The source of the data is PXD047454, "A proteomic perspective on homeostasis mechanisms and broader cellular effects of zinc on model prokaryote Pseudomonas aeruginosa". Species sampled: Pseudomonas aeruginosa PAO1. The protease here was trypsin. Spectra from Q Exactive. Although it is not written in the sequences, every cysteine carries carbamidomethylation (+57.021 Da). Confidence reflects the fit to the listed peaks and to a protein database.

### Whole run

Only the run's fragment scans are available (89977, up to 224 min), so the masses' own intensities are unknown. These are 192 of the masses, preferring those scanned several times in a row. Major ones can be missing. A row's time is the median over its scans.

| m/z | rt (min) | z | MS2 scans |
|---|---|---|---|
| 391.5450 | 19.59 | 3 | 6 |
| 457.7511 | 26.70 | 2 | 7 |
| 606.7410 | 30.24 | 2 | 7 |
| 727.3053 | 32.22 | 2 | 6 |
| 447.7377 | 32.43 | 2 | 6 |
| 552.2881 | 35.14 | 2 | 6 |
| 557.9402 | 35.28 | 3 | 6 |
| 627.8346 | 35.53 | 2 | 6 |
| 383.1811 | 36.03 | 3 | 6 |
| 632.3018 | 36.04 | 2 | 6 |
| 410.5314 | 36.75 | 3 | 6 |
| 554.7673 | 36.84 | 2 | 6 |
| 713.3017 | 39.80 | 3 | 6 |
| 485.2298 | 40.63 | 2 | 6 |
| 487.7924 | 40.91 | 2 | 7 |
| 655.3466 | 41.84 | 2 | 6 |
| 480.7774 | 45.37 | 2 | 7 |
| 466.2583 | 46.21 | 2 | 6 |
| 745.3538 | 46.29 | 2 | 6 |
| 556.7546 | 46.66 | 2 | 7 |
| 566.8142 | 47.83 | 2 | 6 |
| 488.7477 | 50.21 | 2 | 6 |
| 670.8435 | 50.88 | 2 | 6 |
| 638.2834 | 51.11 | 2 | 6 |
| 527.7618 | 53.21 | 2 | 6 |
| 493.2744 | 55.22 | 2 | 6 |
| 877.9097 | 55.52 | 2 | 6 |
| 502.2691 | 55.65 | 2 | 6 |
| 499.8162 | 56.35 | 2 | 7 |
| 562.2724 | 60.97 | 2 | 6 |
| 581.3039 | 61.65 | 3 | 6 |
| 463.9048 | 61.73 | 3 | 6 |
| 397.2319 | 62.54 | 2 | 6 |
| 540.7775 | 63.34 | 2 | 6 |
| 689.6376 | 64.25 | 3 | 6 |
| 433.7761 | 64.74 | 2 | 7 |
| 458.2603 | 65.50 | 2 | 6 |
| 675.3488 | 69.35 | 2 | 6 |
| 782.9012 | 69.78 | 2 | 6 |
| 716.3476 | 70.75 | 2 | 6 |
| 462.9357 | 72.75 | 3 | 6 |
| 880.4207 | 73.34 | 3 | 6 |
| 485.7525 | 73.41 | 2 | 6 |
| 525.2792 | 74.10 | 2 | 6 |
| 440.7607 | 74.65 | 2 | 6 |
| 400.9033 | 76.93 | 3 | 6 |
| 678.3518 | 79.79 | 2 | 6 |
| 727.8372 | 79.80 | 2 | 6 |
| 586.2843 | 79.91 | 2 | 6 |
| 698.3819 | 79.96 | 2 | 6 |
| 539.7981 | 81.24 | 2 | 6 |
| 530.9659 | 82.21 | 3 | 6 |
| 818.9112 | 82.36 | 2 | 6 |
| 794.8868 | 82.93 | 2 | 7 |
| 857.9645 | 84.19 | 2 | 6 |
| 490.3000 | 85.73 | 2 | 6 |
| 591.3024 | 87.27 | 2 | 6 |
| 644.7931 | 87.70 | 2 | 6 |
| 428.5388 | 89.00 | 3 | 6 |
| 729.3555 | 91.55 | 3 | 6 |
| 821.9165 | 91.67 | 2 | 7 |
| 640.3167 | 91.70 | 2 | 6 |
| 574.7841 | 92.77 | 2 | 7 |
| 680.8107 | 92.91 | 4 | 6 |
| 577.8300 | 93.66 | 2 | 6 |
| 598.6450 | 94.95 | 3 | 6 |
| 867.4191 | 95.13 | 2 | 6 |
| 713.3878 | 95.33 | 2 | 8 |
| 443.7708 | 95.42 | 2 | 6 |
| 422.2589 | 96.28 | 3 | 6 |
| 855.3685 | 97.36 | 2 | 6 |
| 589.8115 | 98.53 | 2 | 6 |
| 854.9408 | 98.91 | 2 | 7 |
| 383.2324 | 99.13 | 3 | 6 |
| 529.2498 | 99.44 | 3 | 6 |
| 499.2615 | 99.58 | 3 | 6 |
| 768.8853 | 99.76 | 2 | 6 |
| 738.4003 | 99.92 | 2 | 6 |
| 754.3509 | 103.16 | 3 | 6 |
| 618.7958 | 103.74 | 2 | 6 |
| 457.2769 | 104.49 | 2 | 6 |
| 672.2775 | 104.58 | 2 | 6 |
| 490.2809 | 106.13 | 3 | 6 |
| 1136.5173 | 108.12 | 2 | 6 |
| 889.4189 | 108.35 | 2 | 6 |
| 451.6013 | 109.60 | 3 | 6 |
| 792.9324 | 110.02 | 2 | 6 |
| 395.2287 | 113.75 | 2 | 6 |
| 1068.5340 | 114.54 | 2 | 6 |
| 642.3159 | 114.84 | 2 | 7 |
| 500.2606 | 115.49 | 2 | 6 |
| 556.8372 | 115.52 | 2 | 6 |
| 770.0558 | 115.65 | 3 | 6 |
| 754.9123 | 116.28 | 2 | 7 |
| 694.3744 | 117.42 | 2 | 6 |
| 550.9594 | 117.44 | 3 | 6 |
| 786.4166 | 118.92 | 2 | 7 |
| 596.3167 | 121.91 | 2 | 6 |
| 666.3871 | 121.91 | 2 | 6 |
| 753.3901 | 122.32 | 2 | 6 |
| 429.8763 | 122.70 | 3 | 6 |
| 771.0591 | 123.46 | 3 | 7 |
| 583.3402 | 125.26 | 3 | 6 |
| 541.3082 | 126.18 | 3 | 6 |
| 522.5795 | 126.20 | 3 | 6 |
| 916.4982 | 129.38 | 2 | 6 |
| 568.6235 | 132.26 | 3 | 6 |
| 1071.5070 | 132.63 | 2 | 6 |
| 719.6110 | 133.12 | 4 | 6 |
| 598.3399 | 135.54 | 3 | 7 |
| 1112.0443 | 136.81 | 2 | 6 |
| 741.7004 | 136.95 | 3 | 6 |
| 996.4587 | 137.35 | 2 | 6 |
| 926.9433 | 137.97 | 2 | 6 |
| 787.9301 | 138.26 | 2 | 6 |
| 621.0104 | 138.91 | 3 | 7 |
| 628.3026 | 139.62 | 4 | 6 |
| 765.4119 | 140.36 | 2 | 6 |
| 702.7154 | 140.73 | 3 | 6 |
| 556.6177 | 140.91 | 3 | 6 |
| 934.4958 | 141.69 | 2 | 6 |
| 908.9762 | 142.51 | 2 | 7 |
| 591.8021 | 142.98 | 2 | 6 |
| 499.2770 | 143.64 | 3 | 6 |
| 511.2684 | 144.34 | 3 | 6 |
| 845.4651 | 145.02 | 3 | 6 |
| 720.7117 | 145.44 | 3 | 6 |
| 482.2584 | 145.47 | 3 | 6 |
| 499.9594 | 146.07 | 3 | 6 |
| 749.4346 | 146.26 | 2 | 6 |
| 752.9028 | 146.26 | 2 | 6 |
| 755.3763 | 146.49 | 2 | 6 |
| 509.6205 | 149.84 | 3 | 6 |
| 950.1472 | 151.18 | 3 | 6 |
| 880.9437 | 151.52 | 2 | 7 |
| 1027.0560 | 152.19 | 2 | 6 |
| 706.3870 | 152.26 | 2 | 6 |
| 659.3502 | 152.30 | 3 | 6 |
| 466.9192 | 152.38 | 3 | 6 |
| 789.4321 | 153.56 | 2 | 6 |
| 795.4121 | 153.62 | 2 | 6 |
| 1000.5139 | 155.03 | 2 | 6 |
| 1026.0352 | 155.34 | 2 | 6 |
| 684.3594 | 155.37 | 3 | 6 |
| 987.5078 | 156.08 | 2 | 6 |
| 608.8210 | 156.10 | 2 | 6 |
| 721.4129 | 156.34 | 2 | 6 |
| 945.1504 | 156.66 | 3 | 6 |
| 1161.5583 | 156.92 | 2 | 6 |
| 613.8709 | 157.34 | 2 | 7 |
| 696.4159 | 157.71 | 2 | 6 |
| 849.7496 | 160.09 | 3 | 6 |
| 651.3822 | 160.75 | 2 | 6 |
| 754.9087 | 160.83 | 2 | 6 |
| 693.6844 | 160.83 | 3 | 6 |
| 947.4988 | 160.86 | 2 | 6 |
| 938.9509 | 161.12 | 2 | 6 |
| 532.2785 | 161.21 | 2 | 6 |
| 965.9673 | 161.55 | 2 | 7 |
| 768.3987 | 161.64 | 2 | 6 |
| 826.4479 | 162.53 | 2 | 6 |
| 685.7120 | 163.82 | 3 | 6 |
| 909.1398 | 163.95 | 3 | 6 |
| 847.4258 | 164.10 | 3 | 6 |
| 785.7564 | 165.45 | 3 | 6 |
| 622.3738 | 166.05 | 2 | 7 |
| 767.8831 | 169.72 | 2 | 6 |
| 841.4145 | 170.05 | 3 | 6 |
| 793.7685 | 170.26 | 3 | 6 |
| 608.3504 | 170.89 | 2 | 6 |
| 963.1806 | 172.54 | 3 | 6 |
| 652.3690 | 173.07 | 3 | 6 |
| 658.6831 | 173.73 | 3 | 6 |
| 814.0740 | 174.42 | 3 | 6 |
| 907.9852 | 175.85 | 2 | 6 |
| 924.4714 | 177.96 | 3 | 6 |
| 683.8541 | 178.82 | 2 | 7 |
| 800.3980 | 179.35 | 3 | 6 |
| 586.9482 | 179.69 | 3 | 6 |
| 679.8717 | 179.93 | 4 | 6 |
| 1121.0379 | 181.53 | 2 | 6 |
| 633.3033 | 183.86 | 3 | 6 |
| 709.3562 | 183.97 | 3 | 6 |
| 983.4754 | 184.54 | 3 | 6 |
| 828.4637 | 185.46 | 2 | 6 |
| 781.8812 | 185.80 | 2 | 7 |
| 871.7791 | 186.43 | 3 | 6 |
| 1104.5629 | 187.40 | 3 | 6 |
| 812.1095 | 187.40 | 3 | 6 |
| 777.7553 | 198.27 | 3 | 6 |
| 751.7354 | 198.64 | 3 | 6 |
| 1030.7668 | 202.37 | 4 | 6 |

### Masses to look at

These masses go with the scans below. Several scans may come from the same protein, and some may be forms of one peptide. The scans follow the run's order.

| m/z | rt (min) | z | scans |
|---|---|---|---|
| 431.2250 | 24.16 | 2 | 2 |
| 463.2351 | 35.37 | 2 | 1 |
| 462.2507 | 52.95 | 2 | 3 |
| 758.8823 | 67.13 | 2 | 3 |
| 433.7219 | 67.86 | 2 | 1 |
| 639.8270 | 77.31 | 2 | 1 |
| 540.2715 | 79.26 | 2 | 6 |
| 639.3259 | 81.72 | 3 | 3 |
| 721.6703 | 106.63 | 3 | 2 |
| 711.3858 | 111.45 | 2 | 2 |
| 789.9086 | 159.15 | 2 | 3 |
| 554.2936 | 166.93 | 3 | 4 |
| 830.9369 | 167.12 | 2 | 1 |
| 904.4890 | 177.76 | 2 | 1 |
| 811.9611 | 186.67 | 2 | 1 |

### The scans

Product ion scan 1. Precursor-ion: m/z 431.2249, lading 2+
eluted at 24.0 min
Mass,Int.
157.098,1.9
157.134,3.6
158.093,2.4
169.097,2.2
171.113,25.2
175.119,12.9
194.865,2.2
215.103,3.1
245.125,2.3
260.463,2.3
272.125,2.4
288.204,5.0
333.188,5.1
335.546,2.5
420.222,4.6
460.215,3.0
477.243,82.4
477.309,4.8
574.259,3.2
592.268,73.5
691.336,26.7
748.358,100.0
Top hit: IGVDGSGTR, 99%
Peak identities:
ion	m/z
int(GV)	157.098
y1-NH3	158.093
b2	171.113
y1	175.119
int(VD)	215.103
int(GVD)	272.125
y3	333.188
y4	420.222
y5-NH3	460.215
y5	477.243
y6-H2O	574.259
y6	592.268
y7	691.336
y8	748.358

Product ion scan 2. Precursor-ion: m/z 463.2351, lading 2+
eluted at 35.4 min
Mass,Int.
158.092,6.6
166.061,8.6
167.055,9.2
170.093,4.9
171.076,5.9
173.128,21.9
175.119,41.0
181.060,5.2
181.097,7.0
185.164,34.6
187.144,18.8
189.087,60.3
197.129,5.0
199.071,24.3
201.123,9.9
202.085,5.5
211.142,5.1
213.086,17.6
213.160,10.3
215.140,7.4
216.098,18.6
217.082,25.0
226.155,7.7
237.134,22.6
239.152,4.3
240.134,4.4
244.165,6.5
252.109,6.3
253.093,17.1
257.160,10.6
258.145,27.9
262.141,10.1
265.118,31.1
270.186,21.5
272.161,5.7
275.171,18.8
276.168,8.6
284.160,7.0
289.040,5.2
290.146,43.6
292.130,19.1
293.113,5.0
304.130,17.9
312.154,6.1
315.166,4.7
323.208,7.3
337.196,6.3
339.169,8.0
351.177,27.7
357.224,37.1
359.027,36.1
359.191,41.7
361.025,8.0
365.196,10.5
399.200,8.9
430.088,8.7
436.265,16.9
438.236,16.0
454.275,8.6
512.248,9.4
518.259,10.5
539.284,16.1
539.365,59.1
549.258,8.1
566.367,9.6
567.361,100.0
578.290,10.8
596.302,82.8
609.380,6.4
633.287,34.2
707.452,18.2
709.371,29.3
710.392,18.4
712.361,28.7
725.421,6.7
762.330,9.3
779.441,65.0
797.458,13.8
Top hit: DTLGTYQK, 99%
Peak identities:
ion	m/z
a2	189.087
b2-H2O	199.071
b2	217.082
y2-H2O	257.160
y2-NH3	258.145
int(TLG)	272.161
y2	275.171
y5-NH3²⁺	290.146
b3-H2O	312.154
y3	438.236
y4	539.284
y5-H2O	578.290
y5	596.302
b6-H2O	633.287
b7-NH3	762.330
Further peaks fit a co-eluting peptide: SLRPLPDK (2+), giving b2 201.123, y2 262.141, b3 357.224, y3 359.191, b4 454.275, b5 567.361, b7 779.441

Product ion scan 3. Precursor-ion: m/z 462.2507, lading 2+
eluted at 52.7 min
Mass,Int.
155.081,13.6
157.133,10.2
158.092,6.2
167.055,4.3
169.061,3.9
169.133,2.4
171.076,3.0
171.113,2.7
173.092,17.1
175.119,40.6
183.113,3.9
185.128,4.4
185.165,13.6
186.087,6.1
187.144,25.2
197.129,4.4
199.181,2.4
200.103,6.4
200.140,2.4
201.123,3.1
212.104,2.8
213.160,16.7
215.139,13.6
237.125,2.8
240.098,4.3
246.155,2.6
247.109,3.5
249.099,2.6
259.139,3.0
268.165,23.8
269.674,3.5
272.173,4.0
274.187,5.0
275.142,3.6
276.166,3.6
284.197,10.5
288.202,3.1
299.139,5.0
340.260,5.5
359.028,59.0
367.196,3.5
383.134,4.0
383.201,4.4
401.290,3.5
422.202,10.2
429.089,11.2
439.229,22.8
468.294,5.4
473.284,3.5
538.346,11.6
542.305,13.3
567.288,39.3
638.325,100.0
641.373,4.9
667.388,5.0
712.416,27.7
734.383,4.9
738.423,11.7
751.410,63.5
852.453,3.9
Top hit: ATLAQYTR, 99%
Peak identities:
ion	m/z
b2-H2O	155.081
int(LA-CO)	157.133
y1-NH3	158.092
b2	173.092
y1	175.119
int(LA)	185.128
int(TL-CO)	187.144
int(TL-H2O)	197.129
int(AQ)	200.103
int(TL)	215.139
y2-NH3	259.139
b3-H2O	268.165
y4-H2O²⁺	275.142
y2	276.166
y3-NH3	422.202
y3	439.229
y4	567.288
y5	638.325
y6-NH3	734.383
y6	751.410
y7	852.453

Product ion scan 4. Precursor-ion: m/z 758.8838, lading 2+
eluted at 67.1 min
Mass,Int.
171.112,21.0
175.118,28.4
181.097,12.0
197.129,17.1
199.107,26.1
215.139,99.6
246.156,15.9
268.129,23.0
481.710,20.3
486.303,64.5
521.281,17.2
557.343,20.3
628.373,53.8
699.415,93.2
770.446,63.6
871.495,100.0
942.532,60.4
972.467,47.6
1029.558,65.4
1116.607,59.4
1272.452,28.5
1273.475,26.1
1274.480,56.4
Top hit: SDPTSSATAAAAPTLR, 99%
Peak identities:
ion	m/z
int(PT-CO)	171.112
y1	175.118
int(PT-H2O)	181.097
int(TL-H2O)	197.129
int(PT)	199.107
int(TL)	215.139
y4	486.303
y5	557.343
y6	628.373
y7	699.415
y8	770.446
y9	871.495
y10	942.532
y11	1029.558
y12	1116.607

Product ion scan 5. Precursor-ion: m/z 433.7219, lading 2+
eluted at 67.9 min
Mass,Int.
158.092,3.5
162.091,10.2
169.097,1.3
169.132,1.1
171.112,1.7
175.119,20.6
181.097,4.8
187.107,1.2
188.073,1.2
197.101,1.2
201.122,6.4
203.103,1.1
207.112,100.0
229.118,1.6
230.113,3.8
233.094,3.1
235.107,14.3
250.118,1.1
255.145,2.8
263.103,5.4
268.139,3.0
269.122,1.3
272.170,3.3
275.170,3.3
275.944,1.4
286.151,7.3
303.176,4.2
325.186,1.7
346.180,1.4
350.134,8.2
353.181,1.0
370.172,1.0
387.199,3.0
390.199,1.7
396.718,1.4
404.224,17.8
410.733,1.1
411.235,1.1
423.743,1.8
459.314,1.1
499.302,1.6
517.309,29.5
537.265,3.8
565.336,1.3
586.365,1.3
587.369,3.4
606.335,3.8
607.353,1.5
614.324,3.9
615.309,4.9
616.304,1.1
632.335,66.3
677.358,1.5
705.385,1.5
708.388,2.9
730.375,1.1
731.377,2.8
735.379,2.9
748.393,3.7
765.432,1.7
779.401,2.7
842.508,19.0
Top hit: SFDLTQR, 99%
Peak identities:
ion	m/z
y1-NH3	158.092
y1	175.119
int(DL-CO)	201.122
a2	207.112
int(DL)	229.118
int(TQ)	230.113
b2	235.107
int(FD)	263.103
y2-NH3	286.151
y2	303.176
b3	350.134
y3-NH3	387.199
y3	404.224
y4-H2O	499.302
y4	517.309
y5-H2O	614.324
y5-NH3	615.309
y5	632.335
y6	779.401

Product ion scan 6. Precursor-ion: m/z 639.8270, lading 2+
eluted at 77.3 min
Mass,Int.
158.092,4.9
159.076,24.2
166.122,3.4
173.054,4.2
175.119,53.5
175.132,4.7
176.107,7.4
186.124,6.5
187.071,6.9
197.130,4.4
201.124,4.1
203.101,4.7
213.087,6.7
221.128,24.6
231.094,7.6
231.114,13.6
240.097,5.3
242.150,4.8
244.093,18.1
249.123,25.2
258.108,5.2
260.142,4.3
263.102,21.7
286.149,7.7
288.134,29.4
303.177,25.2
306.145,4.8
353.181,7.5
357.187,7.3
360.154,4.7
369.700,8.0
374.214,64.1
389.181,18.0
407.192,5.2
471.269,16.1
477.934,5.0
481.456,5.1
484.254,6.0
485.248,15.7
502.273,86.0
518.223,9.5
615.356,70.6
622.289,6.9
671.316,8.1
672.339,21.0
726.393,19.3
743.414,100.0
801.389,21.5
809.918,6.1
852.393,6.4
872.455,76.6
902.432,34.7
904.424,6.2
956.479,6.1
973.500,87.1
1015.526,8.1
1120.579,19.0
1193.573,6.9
Top hit: GTFTEQLQAQR, 99%
Peak identities:
ion	m/z
y1-NH3	158.092
b2	159.076
y1	175.119
int(TF-CO)	221.128
int(TF-H2O)	231.114
int(EQ-H2O)	240.097
int(QL)	242.150
int(TF)	249.123
int(EQ)	258.108
y2-NH3	286.149
b3-H2O	288.134
y2	303.177
b3	306.145
y3-NH3	357.187
y3	374.214
b4-H2O	389.181
b4	407.192
y4-NH3	485.248
y4	502.273
b5-H2O	518.223
y5	615.356
y6-NH3	726.393
y6	743.414
y7	872.455
y8-NH3	956.479
y8	973.500
y9	1120.579

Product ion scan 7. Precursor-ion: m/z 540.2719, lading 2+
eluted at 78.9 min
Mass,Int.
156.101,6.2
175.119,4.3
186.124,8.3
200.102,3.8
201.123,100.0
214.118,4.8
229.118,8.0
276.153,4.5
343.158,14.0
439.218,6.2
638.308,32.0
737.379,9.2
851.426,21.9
Top hit: DINVAQYEK, 99%
Peak identities:
ion	m/z
int(NV-CO)	186.124
int(AQ)	200.102
a2	201.123
int(NV)	214.118
b2	229.118
y2	276.153
b3	343.158
y3	439.218
y5	638.308
y6	737.379
y7	851.426

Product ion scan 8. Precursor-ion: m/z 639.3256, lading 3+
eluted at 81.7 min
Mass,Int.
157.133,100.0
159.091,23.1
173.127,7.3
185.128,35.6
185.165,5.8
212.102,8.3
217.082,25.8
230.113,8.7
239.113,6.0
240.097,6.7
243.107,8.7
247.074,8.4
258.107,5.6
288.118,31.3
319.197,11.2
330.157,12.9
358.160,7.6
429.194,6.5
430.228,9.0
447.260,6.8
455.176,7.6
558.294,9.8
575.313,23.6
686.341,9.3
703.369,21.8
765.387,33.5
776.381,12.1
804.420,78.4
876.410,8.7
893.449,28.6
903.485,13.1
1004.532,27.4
Top hit: ALGGGWNQQTVTQQQTAK, 90%
Peak identities:
ion	m/z
a2	157.133
imm(W)	159.091
b2	185.128
int(QT-H2O)	212.102
int(QT)	230.113
int(NQ)	243.107
y3	319.197
y4-NH3	430.228
y4	447.260
y5-NH3	558.294
y5	575.313
y6-NH3	686.341
y6	703.369
y7	804.420
y8	903.485
y9	1004.532

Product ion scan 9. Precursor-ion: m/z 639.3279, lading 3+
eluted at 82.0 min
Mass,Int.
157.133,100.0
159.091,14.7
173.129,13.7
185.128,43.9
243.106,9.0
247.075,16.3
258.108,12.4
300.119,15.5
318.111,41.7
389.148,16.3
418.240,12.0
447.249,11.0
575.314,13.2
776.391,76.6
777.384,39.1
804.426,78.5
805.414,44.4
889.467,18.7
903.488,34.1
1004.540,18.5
The same precursor as scan 8 and at about the same time. Shared peaks include that scan's b2, y4, y5, y7, y8 and y9.
Top hit: ALGGGWNQQTVTQQQTAK, 90%
Peak identities:
ion	m/z
a2	157.133
imm(W)	159.091
b2	185.128
int(NQ)	243.106
y4	447.249
y5	575.314
y7	804.426
y8	903.488
y9	1004.540

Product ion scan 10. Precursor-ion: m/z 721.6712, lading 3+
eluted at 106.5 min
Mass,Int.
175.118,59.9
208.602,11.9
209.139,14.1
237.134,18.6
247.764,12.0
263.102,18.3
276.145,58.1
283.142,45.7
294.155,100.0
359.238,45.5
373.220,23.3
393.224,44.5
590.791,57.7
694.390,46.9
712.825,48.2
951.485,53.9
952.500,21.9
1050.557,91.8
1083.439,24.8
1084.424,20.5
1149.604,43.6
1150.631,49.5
Top hit: no reliable match

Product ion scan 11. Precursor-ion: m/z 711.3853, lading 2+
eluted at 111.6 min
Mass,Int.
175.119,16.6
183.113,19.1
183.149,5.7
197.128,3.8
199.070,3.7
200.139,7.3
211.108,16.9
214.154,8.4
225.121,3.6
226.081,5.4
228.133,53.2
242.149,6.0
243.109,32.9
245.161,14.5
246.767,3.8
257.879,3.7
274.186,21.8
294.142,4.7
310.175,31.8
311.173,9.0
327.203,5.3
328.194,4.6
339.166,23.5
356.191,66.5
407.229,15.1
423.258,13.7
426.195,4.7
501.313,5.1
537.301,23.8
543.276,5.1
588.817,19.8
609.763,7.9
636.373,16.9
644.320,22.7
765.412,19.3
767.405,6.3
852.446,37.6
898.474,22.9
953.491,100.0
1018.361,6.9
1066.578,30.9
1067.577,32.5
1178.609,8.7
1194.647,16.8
Top hit: LNQLTSEVNLYK, 99%
Peak identities:
ion	m/z
a2	200.139
b2-NH3	211.108
int(QL-CO)	214.154
b2	228.133
int(QL)	242.149
int(NQ)	243.109
y2	310.175
int(VNL)	327.203
a3	328.194
b3-NH3	339.166
b3	356.191
y3	423.258
y4	537.301
y10-H2O²⁺	588.817
y5	636.373
y6	765.412
y7	852.446
y8	953.491
y9	1066.578
y9+i	1067.577

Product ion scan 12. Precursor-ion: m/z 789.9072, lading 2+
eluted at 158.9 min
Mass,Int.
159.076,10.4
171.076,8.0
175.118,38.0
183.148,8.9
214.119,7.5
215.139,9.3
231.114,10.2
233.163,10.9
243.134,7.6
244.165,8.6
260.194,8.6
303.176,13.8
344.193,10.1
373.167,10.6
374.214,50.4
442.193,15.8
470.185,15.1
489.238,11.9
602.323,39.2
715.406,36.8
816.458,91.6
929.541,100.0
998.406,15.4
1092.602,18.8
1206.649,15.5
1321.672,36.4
Top hit: TGVDNYLTLLDAQR, 99%
Peak identities:
ion	m/z
b2	159.076
y1	175.118
int(LT)	215.139
y2	303.176
b4	373.167
y3	374.214
b5-NH3	470.185
y4	489.238
y5	602.323
y6	715.406
y7	816.458
y8	929.541
y9	1092.602
y10	1206.649
y11	1321.672

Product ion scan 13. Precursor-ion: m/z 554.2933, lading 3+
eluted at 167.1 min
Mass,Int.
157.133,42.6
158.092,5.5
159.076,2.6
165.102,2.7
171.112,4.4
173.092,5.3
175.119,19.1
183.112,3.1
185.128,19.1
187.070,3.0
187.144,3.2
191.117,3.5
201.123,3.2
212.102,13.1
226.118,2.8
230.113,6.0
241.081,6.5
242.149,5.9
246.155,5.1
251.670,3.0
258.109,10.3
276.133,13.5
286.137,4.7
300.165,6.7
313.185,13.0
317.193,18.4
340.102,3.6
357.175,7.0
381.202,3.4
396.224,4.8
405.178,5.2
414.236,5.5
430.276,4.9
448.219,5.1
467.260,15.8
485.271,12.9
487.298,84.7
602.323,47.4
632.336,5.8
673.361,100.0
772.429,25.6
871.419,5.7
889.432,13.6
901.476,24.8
Top hit: AIQTAFQEVADGLAAR, 99%
Peak identities:
ion	m/z
a2	157.133
y1-NH3	158.092
int(AD-CO)	159.076
int(VA)	171.112
int(TA)	173.092
y1	175.119
b2	185.128
int(AD)	187.070
int(QT-H2O)	212.102
int(QT)	230.113
int(IQ)	242.149
y2	246.155
int(QE)	258.109
int(FQ)	276.133
int(VAD)	286.137
y3-NH3	300.165
b3	313.185
y3	317.193
int(QEV)	357.175
b4-H2O	396.224
int(FQE)	405.178
b4	414.236
y4	430.276
int(QTAF)	448.219
b5-H2O	467.260
b5	485.271
y5	487.298
y6	602.323
b6	632.336
y7	673.361
y8	772.429
b8-H2O	871.419
b8	889.432
y9	901.476

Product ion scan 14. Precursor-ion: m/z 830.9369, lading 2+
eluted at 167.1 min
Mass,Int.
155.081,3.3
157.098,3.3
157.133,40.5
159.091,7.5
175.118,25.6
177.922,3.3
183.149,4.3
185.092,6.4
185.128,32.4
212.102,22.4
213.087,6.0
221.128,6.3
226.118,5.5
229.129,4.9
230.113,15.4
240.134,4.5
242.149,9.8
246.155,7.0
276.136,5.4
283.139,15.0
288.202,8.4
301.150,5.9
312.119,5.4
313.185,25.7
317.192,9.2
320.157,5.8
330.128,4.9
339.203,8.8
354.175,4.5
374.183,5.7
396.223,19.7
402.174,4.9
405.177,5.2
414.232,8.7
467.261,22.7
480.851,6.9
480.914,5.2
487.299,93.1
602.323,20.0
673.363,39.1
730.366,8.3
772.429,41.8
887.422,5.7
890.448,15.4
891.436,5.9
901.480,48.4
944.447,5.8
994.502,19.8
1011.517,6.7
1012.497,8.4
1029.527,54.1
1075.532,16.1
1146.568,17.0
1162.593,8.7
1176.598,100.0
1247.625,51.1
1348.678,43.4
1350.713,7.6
The same neutral mass as scan 13, at another charge and at about the same time. Recurring here: scan 13's b4, y1, y2, y3, y5, y6, y7 and y8.
Top hit: AIQTAFQEVADGLAAR, 99%
Peak identities:
ion	m/z
a2	157.133
y1	175.118
b2	185.128
int(QT-H2O)	212.102
y2-NH3	229.129
int(QT)	230.113
int(IQ)	242.149
y2	246.155
int(FQ)	276.136
int(QTA-H2O)	283.139
int(QTA)	301.150
b3	313.185
y3	317.192
int(TAF)	320.157
b4-H2O	396.223
int(FQE)	405.177
b4	414.232
b5-H2O	467.261
y5	487.299
y6	602.323
y7	673.363
y14-NH3²⁺	730.366
y8	772.429
y10-H2O	1011.517
y10-NH3	1012.497
y10	1029.527
y11	1176.598
y12	1247.625
y13	1348.678

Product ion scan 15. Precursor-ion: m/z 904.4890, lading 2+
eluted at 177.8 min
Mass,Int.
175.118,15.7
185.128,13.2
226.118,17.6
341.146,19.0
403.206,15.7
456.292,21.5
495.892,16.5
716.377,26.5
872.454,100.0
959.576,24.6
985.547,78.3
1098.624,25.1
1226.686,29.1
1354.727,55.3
Top hit: DPQLQQLIGVALENNR, 99%
Peak identities:
ion	m/z
y1	175.118
int(AL)	185.128
int(PQ)	226.118
b3	341.146
y3	403.206
y6	716.377
y8	872.454
y9	985.547
y10	1098.624
y11	1226.686
y12	1354.727

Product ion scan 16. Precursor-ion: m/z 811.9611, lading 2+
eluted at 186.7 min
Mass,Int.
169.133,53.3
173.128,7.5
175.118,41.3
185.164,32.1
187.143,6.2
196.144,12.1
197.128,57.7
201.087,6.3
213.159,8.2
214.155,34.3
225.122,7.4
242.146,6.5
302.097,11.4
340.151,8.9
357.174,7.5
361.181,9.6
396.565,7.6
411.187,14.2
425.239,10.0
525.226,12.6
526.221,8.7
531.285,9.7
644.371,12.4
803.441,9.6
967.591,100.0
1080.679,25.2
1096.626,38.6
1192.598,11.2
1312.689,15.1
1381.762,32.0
Top hit: QIDADLPLLIIGGER, 99%
Peak identities:
ion	m/z
y1	175.118
a2	214.155
b2-NH3	225.122
b2	242.146
int(DAD)	302.097
b3-NH3	340.151
b3	357.174
y3	361.181
b4-NH3	411.187
b5-H2O	525.226
y5	531.285
y6	644.371
prec-NH3²⁺	803.441
y9	967.591
y10	1080.679
y13	1381.762

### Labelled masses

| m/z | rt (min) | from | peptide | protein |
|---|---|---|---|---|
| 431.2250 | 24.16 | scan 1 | IGVDGSGTR | oprM |
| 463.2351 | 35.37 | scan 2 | DTLGTYQK | oprM |
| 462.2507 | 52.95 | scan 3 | ATLAQYTR | oprM |
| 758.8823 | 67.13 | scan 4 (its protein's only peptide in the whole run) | SDPTSSATAAAAPTLR | rbsC (rests on one peptide) |
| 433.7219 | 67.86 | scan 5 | SFDLTQR | oprM |
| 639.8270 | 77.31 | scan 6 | GTFTEQLQAQR | oprM |
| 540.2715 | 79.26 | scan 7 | DINVAQYEK | oprM |
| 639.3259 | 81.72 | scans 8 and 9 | ALGGGWNQQTVTQQQTAK | oprM |
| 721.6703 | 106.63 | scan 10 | not assigned | - |
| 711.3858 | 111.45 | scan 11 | LNQLTSEVNLYK | oprM |
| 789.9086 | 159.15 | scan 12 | TGVDNYLTLLDAQR | oprM |
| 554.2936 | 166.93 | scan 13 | AIQTAFQEVADGLAAR | oprM |
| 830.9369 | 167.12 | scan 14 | AIQTAFQEVADGLAAR | oprM |
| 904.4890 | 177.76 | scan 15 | DPQLQQLIGVALENNR | oprM |
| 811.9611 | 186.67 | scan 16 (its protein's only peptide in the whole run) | QIDADLPLLIIGGER | Serine aminopeptidase S33 domain-containing protein (Q9HYU2) (rests on one peptide) |

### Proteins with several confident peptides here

- Scans 1, 2, 3, 5, 6, 7, 8, 9, 11, 12, 13, 14 and 15: 11 peptides of Outer membrane protein OprM (oprM, Q51487). These scans cover residues 63-78, 105-113, 197-211, 235-242, 369-404, 423-436 and 450-479 of its 485 residues.